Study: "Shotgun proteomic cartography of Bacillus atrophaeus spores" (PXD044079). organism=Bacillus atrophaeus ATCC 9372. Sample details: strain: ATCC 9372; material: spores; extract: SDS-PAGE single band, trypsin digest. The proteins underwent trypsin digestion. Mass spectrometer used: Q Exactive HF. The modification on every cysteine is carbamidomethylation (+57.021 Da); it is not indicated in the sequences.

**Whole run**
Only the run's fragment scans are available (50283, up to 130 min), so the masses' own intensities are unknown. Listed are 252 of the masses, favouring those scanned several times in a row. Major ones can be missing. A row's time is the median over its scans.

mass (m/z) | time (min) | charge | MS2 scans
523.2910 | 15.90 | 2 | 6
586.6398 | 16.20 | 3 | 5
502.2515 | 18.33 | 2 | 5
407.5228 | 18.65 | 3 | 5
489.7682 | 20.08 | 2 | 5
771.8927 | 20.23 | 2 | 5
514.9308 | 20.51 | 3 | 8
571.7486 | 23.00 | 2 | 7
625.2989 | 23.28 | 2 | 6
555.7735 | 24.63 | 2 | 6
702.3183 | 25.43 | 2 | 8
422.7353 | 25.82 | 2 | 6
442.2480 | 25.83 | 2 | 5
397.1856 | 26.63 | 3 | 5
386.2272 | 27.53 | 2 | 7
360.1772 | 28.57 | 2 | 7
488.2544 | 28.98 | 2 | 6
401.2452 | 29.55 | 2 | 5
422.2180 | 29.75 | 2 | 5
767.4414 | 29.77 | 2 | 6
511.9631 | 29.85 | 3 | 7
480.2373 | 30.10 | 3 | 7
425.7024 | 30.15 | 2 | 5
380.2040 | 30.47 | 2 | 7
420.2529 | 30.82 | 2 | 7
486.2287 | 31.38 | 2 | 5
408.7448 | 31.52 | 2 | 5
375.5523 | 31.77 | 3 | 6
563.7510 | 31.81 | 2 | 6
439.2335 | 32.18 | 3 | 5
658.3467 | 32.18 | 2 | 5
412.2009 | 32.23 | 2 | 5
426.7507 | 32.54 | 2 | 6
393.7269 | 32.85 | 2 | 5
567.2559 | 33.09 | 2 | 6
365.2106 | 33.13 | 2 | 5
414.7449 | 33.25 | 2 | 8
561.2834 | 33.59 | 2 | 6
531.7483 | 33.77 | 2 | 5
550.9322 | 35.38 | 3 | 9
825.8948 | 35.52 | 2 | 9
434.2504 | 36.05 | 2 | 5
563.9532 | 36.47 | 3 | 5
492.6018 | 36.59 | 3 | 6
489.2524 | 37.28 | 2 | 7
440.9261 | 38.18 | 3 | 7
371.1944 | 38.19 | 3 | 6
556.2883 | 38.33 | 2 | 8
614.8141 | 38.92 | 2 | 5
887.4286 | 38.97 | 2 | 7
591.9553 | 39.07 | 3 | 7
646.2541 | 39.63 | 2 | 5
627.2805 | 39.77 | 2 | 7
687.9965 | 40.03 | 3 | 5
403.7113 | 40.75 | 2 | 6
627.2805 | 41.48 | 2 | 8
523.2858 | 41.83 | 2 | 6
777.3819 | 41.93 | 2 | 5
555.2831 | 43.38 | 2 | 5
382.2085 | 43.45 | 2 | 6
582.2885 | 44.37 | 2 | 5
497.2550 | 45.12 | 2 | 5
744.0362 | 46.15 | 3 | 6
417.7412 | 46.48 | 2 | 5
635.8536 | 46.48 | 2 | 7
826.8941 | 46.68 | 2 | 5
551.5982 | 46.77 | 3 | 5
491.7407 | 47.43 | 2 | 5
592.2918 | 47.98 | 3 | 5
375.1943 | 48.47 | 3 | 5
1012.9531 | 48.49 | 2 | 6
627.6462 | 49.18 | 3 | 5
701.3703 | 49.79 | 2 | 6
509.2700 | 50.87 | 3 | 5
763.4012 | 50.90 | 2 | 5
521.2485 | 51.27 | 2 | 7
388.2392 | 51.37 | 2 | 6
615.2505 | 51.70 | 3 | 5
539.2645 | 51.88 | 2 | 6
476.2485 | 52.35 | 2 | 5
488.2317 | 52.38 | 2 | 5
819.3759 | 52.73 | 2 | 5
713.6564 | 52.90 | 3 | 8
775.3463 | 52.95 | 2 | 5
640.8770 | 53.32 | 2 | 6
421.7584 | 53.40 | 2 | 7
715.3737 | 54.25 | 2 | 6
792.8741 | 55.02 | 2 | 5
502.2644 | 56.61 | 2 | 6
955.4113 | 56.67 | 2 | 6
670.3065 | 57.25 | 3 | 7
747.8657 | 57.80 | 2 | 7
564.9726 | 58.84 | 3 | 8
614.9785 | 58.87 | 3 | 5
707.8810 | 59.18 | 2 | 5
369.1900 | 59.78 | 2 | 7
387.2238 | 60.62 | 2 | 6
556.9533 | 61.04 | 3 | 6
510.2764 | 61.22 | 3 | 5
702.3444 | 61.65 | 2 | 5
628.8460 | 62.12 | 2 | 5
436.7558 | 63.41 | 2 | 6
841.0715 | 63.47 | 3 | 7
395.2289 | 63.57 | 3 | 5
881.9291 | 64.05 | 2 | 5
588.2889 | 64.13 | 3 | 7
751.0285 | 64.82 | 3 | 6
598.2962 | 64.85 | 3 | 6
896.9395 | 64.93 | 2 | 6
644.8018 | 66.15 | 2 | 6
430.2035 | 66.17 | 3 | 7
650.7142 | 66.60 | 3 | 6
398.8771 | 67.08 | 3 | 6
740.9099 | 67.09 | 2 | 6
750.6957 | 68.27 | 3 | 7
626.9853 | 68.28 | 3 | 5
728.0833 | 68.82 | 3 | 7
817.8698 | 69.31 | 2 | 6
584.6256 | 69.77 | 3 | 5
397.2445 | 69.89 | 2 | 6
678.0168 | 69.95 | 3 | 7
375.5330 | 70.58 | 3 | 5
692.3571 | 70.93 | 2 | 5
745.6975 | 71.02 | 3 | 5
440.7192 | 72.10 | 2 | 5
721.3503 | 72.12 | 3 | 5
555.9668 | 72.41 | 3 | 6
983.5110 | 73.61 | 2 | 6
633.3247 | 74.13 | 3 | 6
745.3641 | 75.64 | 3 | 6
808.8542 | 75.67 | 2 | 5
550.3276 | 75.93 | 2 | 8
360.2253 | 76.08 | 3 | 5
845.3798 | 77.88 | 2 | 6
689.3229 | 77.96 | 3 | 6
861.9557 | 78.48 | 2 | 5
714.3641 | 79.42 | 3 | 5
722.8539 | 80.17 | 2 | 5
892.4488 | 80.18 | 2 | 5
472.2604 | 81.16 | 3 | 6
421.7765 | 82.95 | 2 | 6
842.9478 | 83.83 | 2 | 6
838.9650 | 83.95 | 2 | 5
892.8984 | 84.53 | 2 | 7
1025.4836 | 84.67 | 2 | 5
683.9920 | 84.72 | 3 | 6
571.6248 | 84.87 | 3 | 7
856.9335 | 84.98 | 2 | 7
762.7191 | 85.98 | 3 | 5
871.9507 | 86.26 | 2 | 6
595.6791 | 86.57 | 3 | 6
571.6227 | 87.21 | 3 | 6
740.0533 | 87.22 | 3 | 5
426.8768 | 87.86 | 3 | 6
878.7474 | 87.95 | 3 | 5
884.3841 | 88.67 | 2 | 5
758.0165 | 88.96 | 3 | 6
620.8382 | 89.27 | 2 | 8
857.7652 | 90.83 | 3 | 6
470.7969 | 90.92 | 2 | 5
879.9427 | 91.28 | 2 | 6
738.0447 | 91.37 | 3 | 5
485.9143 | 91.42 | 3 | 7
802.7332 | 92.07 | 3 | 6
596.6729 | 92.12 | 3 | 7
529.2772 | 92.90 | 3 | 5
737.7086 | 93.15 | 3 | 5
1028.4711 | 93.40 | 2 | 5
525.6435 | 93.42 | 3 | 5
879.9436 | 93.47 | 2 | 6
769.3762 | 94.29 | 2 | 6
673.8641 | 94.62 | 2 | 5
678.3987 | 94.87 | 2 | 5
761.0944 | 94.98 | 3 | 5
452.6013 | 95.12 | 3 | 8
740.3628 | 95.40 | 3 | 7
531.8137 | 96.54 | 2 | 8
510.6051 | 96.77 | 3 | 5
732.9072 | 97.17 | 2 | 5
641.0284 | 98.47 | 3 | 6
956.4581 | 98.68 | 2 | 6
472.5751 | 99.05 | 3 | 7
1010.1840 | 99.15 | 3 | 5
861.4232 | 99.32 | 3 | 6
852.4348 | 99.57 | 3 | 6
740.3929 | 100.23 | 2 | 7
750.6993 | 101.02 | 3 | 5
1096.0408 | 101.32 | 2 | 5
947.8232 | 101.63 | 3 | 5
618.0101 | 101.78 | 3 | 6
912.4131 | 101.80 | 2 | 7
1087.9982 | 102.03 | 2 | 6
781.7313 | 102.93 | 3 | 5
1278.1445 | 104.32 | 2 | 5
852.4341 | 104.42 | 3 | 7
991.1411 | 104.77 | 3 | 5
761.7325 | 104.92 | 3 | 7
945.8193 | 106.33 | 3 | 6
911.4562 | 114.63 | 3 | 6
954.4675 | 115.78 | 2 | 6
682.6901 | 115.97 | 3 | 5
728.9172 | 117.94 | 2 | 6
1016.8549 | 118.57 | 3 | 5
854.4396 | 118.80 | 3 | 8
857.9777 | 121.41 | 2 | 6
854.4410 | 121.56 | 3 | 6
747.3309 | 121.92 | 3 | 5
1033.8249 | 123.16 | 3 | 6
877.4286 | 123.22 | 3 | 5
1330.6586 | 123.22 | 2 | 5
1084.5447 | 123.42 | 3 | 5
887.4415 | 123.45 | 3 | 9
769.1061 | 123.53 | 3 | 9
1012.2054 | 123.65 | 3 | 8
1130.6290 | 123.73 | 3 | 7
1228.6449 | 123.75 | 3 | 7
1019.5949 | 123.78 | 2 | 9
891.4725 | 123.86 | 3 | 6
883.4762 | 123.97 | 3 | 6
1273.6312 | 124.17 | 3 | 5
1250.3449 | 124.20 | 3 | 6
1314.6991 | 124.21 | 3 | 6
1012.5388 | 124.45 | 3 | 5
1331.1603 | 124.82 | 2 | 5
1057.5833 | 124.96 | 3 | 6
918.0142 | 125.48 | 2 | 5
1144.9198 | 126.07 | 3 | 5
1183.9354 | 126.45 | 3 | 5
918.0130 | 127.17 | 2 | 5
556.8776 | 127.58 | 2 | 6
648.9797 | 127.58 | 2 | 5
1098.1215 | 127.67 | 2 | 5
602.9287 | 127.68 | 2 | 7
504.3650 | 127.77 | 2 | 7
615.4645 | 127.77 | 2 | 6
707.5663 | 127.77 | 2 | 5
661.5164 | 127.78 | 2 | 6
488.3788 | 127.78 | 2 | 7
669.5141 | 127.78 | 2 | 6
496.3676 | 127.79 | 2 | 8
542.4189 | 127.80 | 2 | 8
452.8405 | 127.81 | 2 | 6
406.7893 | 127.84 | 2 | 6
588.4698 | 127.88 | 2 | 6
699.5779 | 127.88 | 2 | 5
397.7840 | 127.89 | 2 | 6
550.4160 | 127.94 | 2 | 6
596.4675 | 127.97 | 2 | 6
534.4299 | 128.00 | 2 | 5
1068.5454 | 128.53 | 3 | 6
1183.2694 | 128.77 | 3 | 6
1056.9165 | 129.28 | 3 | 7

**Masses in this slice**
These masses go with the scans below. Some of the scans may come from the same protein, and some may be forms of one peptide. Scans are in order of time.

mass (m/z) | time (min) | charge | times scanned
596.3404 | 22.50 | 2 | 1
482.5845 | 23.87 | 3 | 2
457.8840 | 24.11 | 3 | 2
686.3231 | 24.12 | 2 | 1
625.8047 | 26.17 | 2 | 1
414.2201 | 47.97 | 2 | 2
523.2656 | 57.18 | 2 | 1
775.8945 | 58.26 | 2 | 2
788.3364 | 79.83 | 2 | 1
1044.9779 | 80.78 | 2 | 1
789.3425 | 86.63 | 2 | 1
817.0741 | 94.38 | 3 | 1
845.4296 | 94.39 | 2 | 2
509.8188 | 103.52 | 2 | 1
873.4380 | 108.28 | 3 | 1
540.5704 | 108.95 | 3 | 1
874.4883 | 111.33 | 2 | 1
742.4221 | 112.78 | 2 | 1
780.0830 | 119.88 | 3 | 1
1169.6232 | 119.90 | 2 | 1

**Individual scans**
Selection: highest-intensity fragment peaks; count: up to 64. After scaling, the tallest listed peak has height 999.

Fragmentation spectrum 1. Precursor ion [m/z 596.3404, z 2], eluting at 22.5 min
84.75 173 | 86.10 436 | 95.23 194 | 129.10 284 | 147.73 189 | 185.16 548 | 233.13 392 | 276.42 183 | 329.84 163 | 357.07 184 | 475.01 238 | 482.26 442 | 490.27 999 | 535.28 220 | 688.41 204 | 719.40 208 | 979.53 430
Interpretation: IVPYNTQTKK - tentative
Assignments: 86.10 Imm-L/I; 129.10 y1-H2O; 185.16 a2; 490.27 y8++; 719.40 y6; 979.53 y8

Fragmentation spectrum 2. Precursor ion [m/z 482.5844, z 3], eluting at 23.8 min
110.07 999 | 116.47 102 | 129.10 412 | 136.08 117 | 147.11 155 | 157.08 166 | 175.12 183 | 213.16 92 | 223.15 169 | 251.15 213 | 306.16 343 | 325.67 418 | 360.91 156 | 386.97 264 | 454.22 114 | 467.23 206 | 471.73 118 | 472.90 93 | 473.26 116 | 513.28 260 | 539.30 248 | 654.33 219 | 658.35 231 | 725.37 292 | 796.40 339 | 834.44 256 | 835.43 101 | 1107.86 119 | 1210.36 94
Interpretation: HLVYHAADLHNR - firm
Assignments: 110.07 Imm-H; 136.08 Imm-Y; 175.12 y1; 213.16 int(LV); 223.15 a2; 251.15 b2; 325.67 b5++; 454.22 b8++; 467.23 y8++; 513.28 b4; 539.30 y4; 654.33 y5; 725.37 y6; 796.40 y7

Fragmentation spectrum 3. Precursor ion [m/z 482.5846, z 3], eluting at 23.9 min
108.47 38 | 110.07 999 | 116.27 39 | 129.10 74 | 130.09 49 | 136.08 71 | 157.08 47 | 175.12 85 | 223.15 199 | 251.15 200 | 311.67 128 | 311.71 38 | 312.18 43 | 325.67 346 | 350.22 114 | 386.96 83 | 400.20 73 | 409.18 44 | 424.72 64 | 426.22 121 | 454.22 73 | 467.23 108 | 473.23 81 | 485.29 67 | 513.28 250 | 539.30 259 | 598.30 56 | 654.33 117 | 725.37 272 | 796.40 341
Same precursor as scan 2 and at about the same time. Recurring here: that scan's b5++, b8++, y1, y4, y5, y6, y7 and y8++.
Interpretation: HLVYHAADLHNR - firm
Assignments: 110.07 Imm-H; 136.08 Imm-Y; 175.12 y1; 223.15 a2; 251.15 b2; 325.67 b5++; 350.22 b3; 400.20 int(VYH); 426.22 y3; 454.22 b8++; 467.23 y8++; 485.29 a4; 513.28 b4; 539.30 y4; 598.30 y10++; 654.33 y5; 725.37 y6; 796.40 y7

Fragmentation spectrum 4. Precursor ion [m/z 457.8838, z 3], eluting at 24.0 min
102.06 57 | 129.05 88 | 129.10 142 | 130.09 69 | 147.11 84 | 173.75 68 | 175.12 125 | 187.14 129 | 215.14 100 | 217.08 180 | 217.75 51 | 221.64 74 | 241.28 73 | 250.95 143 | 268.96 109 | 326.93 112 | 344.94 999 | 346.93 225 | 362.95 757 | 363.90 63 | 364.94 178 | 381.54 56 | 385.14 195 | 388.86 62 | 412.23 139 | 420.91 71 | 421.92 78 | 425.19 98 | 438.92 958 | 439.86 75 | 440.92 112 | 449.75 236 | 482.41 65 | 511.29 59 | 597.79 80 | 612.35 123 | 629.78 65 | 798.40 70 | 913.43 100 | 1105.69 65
Interpretation: ITDEDGETVAGHK - good
Assignments: 102.06 Imm-E; 129.10 y1-H2O; 130.09 y1-NH3; 147.11 y1; 187.14 a2; 215.14 b2; 412.23 y4; 511.29 y5; 612.35 y6; 629.78 y12++; 798.40 y8; 913.43 y9

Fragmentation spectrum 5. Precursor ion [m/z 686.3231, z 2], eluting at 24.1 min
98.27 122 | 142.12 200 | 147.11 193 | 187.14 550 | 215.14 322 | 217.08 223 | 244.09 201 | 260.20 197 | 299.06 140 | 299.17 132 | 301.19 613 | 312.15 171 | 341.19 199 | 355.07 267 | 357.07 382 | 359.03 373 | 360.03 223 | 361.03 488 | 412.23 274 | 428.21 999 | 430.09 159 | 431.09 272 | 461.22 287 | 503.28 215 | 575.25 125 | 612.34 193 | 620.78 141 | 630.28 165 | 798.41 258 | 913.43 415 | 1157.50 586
The same neutral mass as scan 4, at another charge and at about the same time. The peaks in common include that scan's b2, y1, y4, y6, y8 and y9.
Interpretation: ITDEDGETVAGHK - firm
Assignments: 147.11 y1; 187.14 a2; 215.14 b2; 312.15 b3-H2O; 341.19 y3; 412.23 y4; 612.34 y6; 620.78 y12-H2O++; 798.41 y8; 913.43 y9; 1157.50 y11

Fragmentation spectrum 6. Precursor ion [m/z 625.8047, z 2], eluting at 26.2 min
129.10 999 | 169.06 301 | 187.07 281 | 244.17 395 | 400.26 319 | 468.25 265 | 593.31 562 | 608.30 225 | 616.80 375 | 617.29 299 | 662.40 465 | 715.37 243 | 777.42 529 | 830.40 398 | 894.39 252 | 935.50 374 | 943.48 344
Interpretation: EGEGTDYVRPK - firm
Assignments: 129.10 y1-H2O; 169.06 b2-H2O; 187.07 b2; 244.17 y2; 400.26 y3; 468.25 y8++; 616.80 parent-H2O++; 617.29 parent-NH3++; 662.40 y5; 777.42 y6; 935.50 y8

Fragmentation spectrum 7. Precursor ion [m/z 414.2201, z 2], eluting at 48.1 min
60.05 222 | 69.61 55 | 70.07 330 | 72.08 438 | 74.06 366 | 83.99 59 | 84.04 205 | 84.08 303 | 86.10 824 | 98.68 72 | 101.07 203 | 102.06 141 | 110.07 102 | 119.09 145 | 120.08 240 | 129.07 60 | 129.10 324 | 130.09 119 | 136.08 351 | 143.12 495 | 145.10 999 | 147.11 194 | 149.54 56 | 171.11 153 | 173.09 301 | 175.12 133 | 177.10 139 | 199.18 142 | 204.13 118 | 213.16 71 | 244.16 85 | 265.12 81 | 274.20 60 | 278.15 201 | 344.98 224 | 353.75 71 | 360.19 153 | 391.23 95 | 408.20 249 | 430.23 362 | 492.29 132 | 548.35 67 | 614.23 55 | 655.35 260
Interpretation: TAYTLMK - firm
Assignments: 74.06 a1; 84.08 Imm-K-NH3; 86.10 Imm-L/I; 129.10 y1-H2O; 130.09 y1-NH3; 136.08 Imm-Y; 145.10 a2; 147.11 y1; 173.09 b2; 265.12 int(YT); 278.15 y2; 391.23 y3; 492.29 y4; 655.35 y5

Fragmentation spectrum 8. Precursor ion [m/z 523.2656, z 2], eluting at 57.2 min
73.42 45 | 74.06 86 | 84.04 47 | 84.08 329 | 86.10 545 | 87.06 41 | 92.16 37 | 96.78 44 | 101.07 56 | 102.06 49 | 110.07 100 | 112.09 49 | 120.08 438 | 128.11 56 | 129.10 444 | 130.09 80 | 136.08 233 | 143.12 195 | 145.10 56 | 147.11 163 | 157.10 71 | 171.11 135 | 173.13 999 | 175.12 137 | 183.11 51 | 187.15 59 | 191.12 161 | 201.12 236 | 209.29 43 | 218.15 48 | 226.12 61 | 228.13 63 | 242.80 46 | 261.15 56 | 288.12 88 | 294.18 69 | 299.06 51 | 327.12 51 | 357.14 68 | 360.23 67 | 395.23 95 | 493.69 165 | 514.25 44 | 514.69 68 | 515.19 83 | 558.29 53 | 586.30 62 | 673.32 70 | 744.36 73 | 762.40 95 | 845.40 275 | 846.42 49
Interpretation: TVTADYTFK - firm
Assignments: 74.06 a1; 84.08 Imm-K-NH3; 120.08 Imm-F; 129.10 y1-H2O; 130.09 y1-NH3; 136.08 Imm-Y; 147.11 y1; 173.13 a2; 183.11 b2-H2O; 201.12 b2; 288.12 int(TAD); 294.18 y2; 395.23 y3; 558.29 y4; 673.32 y5; 744.36 y6; 845.40 y7

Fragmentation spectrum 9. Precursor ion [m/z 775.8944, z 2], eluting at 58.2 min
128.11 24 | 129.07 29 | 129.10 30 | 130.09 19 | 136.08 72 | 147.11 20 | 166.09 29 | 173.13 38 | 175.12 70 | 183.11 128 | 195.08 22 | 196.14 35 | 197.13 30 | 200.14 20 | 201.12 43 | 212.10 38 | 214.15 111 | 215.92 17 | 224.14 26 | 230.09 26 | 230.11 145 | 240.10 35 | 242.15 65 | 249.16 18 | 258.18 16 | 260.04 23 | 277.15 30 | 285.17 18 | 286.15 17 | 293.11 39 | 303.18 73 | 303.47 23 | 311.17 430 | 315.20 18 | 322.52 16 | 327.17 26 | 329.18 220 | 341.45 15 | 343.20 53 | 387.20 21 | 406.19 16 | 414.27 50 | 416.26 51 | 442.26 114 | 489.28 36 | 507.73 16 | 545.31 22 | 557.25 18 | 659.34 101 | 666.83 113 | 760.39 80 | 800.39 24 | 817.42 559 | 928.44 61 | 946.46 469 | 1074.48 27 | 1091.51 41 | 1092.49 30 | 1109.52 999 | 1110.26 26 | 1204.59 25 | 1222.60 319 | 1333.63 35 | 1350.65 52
Interpretation: VTQIYEGTNEIQR - firm
Assignments: 136.08 Imm-Y; 173.13 a2; 175.12 y1; 183.11 b2-H2O; 201.12 b2; 212.10 int(TQ-H2O); 214.15 int(QI-CO); 230.11 int(TQ); 242.15 int(QI); 249.16 int(IY-CO); 277.15 int(IY); 285.17 y2-H2O; 286.15 y2-NH3; 293.11 int(YE); 303.18 y2; 311.17 b3-H2O; 329.18 b3; 343.20 int(TQI); 414.27 a4; 416.26 y3; 442.26 b4; 545.31 y4; 659.34 y5; 666.83 y11-H2O++; 760.39 y6; 800.39 y7-NH3; 817.42 y7; 928.44 y8-H2O; 946.46 y8; 1091.51 y9-H2O; 1092.49 y9-NH3; 1109.52 y9; 1204.59 y10-H2O; 1222.60 y10; 1333.63 y11-NH3; 1350.65 y11

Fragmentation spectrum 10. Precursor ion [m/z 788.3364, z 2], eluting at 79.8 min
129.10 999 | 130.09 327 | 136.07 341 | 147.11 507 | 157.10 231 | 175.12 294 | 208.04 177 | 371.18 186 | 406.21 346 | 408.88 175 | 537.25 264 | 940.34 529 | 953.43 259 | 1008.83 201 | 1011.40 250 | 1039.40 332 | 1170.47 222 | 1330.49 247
Interpretation: M[+15.9949]YFNE[-18.0106]EQVMMQK - speculative; else M[+15.9949]YFNEE[-18.0106]QVMMQK - speculative
Assignments for the leading candidate: 129.10 y1-H2O; 130.09 y1-NH3; 136.07 Imm-Y; 147.11 y1; 406.21 y3; 537.25 y4; 940.34 b7; 1039.40 b8; 1170.47 b9

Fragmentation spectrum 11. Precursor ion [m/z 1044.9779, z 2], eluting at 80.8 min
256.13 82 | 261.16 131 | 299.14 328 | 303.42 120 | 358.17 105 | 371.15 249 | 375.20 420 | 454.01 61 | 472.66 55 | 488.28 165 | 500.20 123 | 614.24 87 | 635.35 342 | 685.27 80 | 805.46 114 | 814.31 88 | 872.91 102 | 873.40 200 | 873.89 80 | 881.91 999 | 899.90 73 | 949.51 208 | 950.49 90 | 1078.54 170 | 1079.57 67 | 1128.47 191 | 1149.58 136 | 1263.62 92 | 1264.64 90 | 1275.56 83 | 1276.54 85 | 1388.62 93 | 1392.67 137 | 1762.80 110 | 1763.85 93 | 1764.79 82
Interpretation: YYPGTDENAEGSAVFINNK - firm
Assignments: 256.13 int(PGT); 261.16 y2; 299.14 a2; 358.17 y3-NH3; 371.15 int(PGTD); 375.20 y3; 488.28 y4; 500.20 int(PGTDE); 614.24 int(PGTDEN); 635.35 y5; 805.46 y7; 872.91 y17-H2O++; 873.40 y17-NH3++; 881.91 y17++; 949.51 y9; 1078.54 y10; 1149.58 y11; 1263.62 y12; 1392.67 y13; 1762.80 y17

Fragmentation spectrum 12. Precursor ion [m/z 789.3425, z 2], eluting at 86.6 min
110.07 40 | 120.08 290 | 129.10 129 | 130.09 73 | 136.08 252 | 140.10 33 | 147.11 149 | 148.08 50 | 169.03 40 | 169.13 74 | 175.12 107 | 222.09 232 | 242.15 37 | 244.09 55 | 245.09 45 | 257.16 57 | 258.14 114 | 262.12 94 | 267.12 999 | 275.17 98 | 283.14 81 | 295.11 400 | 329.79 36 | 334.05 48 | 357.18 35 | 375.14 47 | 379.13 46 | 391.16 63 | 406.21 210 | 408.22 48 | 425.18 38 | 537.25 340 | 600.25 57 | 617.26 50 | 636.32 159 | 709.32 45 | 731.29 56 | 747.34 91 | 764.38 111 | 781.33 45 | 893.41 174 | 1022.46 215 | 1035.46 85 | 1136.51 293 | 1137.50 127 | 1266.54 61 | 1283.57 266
Interpretation: MYFNEEQVMMQK - firm
Assignments: 120.08 Imm-F; 129.10 y1-H2O; 130.09 y1-NH3; 136.08 Imm-Y; 147.11 y1; 244.09 int(NE); 257.16 y2-H2O; 258.14 y2-NH3; 262.12 int(FN); 267.12 a2; 275.17 y2; 295.11 b2; 357.18 int(EQV); 406.21 y3; 425.18 int(YFN); 537.25 y4; 636.32 y5; 747.34 y6-NH3; 764.38 y6; 893.41 y7; 1022.46 y8; 1136.51 y9; 1266.54 y10-NH3; 1283.57 y10

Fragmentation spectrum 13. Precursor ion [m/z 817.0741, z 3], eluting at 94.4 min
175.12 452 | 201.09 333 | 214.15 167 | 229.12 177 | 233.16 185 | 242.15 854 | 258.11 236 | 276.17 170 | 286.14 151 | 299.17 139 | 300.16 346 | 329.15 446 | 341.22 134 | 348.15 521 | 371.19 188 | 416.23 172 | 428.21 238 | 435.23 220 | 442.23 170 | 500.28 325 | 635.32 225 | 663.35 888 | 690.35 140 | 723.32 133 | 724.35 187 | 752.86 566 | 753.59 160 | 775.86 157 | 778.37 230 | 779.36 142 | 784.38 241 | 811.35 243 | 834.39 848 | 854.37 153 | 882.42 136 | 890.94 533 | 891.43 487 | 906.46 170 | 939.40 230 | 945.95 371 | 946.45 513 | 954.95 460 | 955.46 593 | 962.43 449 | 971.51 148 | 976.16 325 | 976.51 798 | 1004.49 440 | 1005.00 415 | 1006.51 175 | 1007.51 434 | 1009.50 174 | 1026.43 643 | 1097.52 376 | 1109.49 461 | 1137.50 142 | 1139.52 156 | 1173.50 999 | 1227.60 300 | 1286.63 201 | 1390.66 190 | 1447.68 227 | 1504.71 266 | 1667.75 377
Interpretation: AAIDAVQIYGGYGYTKDYPVER - firm
Assignments: 175.12 y1; 214.15 int(QI-CO); 229.12 int(ID); 242.15 int(QI); 286.14 int(DAV); 299.17 int(AVQ); 300.16 int(AID); 371.19 b4; 442.23 b5; 500.28 y4; 663.35 y5; 724.35 y12++; 752.86 y13++; 778.37 y6; 834.39 y14++; 882.42 y15-NH3++; 890.94 y15++; 906.46 y7; 945.95 y16-H2O++; 946.45 y16-NH3++; 954.95 y16++; 1004.49 y17++; 1007.51 y8; 1097.52 y19++; 1227.60 y10; 1390.66 y11; 1447.68 y12; 1504.71 y13; 1667.75 y14

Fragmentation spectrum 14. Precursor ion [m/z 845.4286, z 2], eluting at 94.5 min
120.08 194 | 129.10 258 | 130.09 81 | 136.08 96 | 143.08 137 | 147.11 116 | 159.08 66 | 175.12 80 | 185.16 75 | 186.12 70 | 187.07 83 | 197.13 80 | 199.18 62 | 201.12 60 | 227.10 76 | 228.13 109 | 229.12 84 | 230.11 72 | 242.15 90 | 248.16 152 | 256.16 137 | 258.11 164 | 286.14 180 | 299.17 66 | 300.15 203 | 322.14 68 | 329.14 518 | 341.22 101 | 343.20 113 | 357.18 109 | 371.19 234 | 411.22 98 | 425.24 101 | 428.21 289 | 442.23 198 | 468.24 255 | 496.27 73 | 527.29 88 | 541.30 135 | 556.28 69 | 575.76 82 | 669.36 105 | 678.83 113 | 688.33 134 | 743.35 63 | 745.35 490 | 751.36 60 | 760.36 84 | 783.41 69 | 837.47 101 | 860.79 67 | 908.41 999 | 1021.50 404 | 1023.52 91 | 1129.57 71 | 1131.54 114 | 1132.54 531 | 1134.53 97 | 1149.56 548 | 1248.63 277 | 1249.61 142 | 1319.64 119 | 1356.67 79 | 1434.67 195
Relative to scan 13, the neutral mass is about 759.36 Da lighter. The peaks in common include that scan's b4 and b5. Shifted by that mass: that scan's y10 to 468.24 (y4 here), y12 to 688.33 (y6 here), y13 to 745.35 (y7 here).
Interpretation: AAIDAVQIYGGYGYTK - firm
Assignments: 129.10 y1-H2O; 130.09 y1-NH3; 136.08 Imm-Y; 143.08 b2; 147.11 y1; 159.08 int(DA-CO); 187.07 int(DA); 201.12 int(ID-CO); 228.13 int(VQ); 229.12 int(ID); 242.15 int(QI); 248.16 y2; 256.16 b3; 286.14 int(DAV); 300.15 int(AID); 341.22 int(VQI); 343.20 a4; 371.19 b4; 411.22 y3; 442.23 b5; 468.24 y4; 541.30 b6; 669.36 b7; 688.33 y6; 745.35 y7; 908.41 y8; 1021.50 y9; 1131.54 y10-H2O; 1132.54 y10-NH3; 1149.56 y10; 1248.63 y11; 1319.64 y12; 1434.67 y13

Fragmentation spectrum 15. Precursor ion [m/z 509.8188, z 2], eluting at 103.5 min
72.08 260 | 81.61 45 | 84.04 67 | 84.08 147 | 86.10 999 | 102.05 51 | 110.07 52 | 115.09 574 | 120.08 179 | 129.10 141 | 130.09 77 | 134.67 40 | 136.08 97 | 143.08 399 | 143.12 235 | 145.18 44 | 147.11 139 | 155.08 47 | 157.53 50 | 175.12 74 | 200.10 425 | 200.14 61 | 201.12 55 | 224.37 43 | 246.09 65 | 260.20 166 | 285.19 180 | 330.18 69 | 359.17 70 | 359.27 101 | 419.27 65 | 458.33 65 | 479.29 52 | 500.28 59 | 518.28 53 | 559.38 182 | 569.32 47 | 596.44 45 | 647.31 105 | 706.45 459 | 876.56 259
Interpretation: AAGLFTVVLK - firm
Assignments: 72.08 Imm-V; 84.08 Imm-K-NH3; 86.10 Imm-L/I; 115.09 a2; 120.08 Imm-F; 129.10 y1-H2O; 130.09 y1-NH3; 143.08 b2; 147.11 y1; 200.10 b3; 201.12 int(TV); 260.20 y2; 359.27 y3; 458.33 y4; 559.38 y5; 706.45 y6; 876.56 y8

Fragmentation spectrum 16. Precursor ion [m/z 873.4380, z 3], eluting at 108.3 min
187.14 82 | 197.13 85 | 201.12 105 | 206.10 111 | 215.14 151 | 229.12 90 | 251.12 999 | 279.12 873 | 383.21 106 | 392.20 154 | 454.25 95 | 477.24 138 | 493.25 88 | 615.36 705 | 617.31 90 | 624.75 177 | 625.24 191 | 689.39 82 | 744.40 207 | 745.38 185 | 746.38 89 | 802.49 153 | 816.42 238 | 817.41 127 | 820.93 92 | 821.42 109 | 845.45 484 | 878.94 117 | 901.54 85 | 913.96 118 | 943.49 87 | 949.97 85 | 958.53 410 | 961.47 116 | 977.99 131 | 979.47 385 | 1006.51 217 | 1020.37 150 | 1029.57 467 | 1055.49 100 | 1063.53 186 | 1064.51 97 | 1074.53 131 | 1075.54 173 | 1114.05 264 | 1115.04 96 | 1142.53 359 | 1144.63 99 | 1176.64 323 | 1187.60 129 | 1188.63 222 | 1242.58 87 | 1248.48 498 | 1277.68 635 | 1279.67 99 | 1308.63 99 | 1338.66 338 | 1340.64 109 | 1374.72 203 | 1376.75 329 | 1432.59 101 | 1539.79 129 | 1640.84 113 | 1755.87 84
Interpretation: MFITNGGAADTYVTFALTEPGKGTR - firm
Assignments: 187.14 int(IT-CO); 197.13 int(IT-H2O); 201.12 int(VT); 215.14 int(IT); 251.12 a2; 279.12 b2; 392.20 b3; 493.25 b4; 615.36 y6; 744.40 y7; 820.93 y15++; 845.45 y8; 913.96 y17++; 958.53 y9; 977.99 y19++; 1006.51 y20++; 1029.57 y10; 1063.53 y21++; 1114.05 y22++; 1176.64 y11; 1277.68 y12; 1376.75 y13; 1539.79 y14; 1640.84 y15; 1755.87 y16

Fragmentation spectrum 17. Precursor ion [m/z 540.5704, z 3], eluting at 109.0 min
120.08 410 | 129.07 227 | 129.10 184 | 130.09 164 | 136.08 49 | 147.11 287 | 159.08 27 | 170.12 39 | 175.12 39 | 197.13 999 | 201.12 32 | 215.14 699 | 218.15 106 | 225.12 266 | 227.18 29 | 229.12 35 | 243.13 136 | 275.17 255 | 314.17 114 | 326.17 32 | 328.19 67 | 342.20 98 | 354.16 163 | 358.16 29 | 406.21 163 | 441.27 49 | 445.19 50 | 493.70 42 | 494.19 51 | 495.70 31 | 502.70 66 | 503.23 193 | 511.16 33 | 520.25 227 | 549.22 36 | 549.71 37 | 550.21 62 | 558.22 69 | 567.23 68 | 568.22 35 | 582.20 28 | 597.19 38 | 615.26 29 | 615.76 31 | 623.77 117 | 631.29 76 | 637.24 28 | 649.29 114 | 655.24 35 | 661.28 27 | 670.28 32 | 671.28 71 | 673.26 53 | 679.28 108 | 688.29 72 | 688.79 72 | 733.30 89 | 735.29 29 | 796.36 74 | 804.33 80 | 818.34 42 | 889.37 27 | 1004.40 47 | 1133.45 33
Against scan 12, this peptide measures about 42.02 Da heavier. Shared peaks include that scan's y1, y2 and y3.
Interpretation: [+42.0106]-MYFNEEQVMMQK - good
Assignments: 120.08 Imm-F; 129.10 y1-H2O; 130.09 y1-NH3; 136.08 Imm-Y; 147.11 y1; 275.17 y2; 406.21 y3; 503.23 y8-NH3++

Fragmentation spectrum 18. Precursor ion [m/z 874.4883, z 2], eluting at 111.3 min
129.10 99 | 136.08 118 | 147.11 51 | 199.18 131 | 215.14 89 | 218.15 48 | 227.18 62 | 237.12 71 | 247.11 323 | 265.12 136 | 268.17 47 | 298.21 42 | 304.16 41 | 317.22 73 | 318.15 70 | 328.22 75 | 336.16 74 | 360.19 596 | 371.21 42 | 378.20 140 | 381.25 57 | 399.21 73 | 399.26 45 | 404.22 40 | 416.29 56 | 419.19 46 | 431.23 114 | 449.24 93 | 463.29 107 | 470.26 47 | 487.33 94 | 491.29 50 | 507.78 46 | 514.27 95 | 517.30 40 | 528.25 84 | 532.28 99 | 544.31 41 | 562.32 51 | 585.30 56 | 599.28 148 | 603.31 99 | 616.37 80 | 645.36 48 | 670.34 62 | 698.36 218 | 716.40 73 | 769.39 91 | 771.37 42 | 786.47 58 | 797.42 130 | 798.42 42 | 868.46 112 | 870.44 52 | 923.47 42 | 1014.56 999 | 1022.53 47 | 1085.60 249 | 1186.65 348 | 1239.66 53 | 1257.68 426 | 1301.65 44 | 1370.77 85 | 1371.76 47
Interpretation: YTLIATAPMGIEAVVAK - firm
Assignments: 129.10 y1-H2O; 136.08 Imm-Y; 147.11 y1; 199.18 int(LI-CO); 215.14 int(TL); 218.15 y2; 227.18 int(LI); 237.12 a2; 247.11 b2-H2O; 265.12 b2; 298.21 int(LIA); 317.22 y3; 328.22 int(TLI); 360.19 b3-H2O; 378.20 b3; 399.21 int(PMGI); 399.26 y4-NH3; 416.29 y4; 463.29 a4; 487.33 y5; 491.29 b4; 507.78 y10++; 528.25 int(PMGIE); 544.31 b5-H2O; 562.32 b5; 599.28 int(PMGIEA); 616.37 y6; 645.36 b6-H2O; 716.40 b7-H2O; 786.47 y8; 1014.56 y10; 1085.60 y11; 1186.65 y12; 1257.68 y13; 1370.77 y14

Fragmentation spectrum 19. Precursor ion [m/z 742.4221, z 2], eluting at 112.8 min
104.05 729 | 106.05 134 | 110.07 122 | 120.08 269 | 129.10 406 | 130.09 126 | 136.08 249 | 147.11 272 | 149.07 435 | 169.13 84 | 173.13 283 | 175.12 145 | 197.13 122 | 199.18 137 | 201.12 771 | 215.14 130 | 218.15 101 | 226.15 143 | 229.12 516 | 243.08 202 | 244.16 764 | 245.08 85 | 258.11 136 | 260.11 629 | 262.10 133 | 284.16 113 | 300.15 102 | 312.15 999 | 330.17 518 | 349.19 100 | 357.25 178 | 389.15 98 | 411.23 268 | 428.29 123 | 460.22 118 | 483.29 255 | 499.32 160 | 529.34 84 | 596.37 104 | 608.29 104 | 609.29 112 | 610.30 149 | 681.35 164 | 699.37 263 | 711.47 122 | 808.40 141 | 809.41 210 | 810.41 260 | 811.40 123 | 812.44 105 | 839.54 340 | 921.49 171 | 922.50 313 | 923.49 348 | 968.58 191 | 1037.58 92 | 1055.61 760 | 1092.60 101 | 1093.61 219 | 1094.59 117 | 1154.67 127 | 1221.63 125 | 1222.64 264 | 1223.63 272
Interpretation: DLTVSEGAVLAAIPK - firm
Assignments: 129.10 y1-H2O; 130.09 y1-NH3; 147.11 y1; 197.13 int(LT-H2O); 201.12 a2; 215.14 int(LT); 226.15 y2-H2O; 229.12 b2; 244.16 y2; 258.11 int(EGA); 312.15 b3-H2O; 330.17 b3; 357.25 y3; 411.23 b4-H2O; 428.29 y4; 499.32 y5; 711.47 y7; 839.54 y9; 968.58 y10; 1055.61 y11; 1154.67 y12

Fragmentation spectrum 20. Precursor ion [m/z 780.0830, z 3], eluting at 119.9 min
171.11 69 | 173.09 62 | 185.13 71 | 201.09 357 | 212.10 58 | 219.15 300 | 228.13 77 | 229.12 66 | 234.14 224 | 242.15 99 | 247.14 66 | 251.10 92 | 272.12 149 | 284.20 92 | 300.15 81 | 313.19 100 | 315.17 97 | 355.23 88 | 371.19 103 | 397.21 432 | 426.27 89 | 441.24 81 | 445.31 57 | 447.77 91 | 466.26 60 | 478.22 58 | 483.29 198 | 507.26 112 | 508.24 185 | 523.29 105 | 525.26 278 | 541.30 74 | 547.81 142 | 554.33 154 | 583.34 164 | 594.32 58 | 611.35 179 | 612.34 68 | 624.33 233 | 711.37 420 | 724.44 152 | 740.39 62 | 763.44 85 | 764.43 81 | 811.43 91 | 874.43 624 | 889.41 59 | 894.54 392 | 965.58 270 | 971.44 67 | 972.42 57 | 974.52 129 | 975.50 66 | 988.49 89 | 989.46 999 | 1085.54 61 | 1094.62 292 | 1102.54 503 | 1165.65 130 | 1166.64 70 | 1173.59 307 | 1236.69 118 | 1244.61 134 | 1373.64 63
Interpretation: IGIAAQGLGIAEAALDYSVQYSK - firm
Assignments: 171.11 b2; 173.09 int(AE-CO); 185.13 int(IA); 201.09 int(AE); 228.13 int(VQ); 229.12 int(LD); 234.14 y2; 242.15 int(GIA); 251.10 int(YS); 272.12 int(AEA); 284.20 b3; 300.15 int(ALD); 313.19 int(GIAA); 315.17 int(SVQ); 355.23 b4; 371.19 int(GIAE); 397.21 y3; 426.27 b5; 507.26 y4-H2O; 508.24 y4-NH3; 525.26 y4; 554.33 b6; 594.32 b7-NH3; 611.35 b7; 624.33 y5; 711.37 y6; 724.44 b8; 763.44 b9-H2O; 764.43 b9-NH3; 874.43 y7; 894.54 b10; 965.58 b11; 971.44 y8-H2O; 972.42 y8-NH3; 989.46 y8; 1094.62 b12; 1102.54 y9; 1165.65 b13; 1173.59 y10; 1236.69 b14; 1244.61 y11; 1373.64 y12

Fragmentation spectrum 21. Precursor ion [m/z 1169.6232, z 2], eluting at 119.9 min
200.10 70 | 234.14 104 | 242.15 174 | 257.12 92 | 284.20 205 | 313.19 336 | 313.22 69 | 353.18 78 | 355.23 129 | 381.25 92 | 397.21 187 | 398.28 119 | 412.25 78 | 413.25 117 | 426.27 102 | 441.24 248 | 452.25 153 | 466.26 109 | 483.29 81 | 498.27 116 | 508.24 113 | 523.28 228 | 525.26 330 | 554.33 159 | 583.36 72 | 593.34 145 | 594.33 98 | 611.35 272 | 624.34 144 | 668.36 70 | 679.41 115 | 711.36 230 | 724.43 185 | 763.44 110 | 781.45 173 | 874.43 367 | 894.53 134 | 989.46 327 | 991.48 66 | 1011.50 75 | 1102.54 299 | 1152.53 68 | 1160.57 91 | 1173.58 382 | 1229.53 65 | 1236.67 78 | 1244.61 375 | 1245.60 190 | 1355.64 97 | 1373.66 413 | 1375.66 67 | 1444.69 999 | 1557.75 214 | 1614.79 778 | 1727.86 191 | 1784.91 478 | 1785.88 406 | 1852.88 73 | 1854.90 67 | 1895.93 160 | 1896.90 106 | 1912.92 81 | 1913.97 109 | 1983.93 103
The same neutral mass as scan 20, in a different charge state and at about the same time. Recurring here: scan 20's y5, y6, y7, y8, y9, y10, y11 and y12.
Interpretation: IGIAAQGLGIAEAALDYSVQYSK - firm
Assignments: 200.10 int(AQ); 234.14 y2; 242.15 int(GIA); 257.12 int(AQG); 284.20 b3; 313.19 int(GIAA); 355.23 b4; 397.21 y3; 398.28 a5; 426.27 b5; 508.24 y4-NH3; 525.26 y4; 554.33 b6; 583.36 a7; 593.34 b7-H2O; 594.33 b7-NH3; 611.35 b7; 624.34 y5; 711.36 y6; 724.43 b8; 763.44 b9-H2O; 781.45 b9; 874.43 y7; 894.53 b10; 989.46 y8; 1102.54 y9; 1173.58 y10; 1236.67 b14; 1244.61 y11; 1355.64 y12-H2O; 1373.66 y12; 1444.69 y13; 1557.75 y14; 1614.79 y15; 1727.86 y16; 1784.91 y17; 1895.93 y18-NH3

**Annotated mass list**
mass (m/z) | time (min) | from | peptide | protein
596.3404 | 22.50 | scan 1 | IVPYNTQTKK (uncertain) | Penicillin-binding protein 1 (A0ABN3Z7L4), if the peptide is right
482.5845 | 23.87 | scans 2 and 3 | HLVYHAADLHNR | Short chain acyl-CoA dehydrogenase (A0ABN3ZBW4)
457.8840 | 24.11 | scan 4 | ITDEDGETVAGHK | Penicillin-binding protein 1 (A0ABN3Z7L4)
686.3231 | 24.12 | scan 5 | ITDEDGETVAGHK | Penicillin-binding protein 1 (A0ABN3Z7L4)
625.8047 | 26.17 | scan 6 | EGEGTDYVRPK | Penicillin-binding protein 1 (A0ABN3Z7L4)
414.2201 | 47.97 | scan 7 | TAYTLMK | Penicillin-binding protein 1 (A0ABN3Z7L4)
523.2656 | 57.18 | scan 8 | TVTADYTFK | Penicillin-binding protein 1 (A0ABN3Z7L4)
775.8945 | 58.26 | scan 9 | VTQIYEGTNEIQR | Short chain acyl-CoA dehydrogenase (A0ABN3ZBW4)
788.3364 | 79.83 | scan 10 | M[+15.9949]YFNE[-18.0106]EQVMMQK (only a guess) | Short chain acyl-CoA dehydrogenase (A0ABN3ZBW4), if the peptide is right
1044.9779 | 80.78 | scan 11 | YYPGTDENAEGSAVFINNK | Penicillin-binding protein 1 (A0ABN3Z7L4)
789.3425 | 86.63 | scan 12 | MYFNEEQVMMQK | Short chain acyl-CoA dehydrogenase (A0ABN3ZBW4)
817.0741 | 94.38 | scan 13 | AAIDAVQIYGGYGYTKDYPVER | Short chain acyl-CoA dehydrogenase (A0ABN3ZBW4)
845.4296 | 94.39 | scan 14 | AAIDAVQIYGGYGYTK | Short chain acyl-CoA dehydrogenase (A0ABN3ZBW4)
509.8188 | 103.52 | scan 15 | AAGLFTVVLK | Penicillin-binding protein 1 (A0ABN3Z7L4)
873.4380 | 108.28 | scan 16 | MFITNGGAADTYVTFALTEPGKGTR | Short chain acyl-CoA dehydrogenase (A0ABN3ZBW4)
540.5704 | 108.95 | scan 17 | [+42.0106]-MYFNEEQVMMQK | Short chain acyl-CoA dehydrogenase (A0ABN3ZBW4)
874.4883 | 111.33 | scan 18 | YTLIATAPMGIEAVVAK | Methylase with RNA interaction domain (A0ABM5LXW3)
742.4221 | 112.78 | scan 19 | DLTVSEGAVLAAIPK | Penicillin-binding protein 1 (A0ABN3Z7L4)
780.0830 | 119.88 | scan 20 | IGIAAQGLGIAEAALDYSVQYSK | Short chain acyl-CoA dehydrogenase (A0ABN3ZBW4)
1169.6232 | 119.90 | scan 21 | IGIAAQGLGIAEAALDYSVQYSK | Short chain acyl-CoA dehydrogenase (A0ABN3ZBW4)

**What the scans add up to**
- Scans 2, 3, 9, 12, 13, 14, 16, 17, 20 and 21: 7 peptides of Short chain acyl-CoA dehydrogenase (BATR1942_10380, A0ABN3ZBW4). These scans cover residues 1-12, 153-177, 242-264, 295-306, 328-349 and 356-368 of its 377 residues. Scan 10 may belong here too.
- Scans 4, 5, 6, 7, 8, 11, 15 and 19: 7 peptides of Penicillin-binding protein 1 (BATR1942_02680, A0ABN3Z7L4). These scans cover residues 190-204, 301-307, 311-329, 484-496, 623-641 and 699-709 of its 713 residues. Scan 1 may belong here too.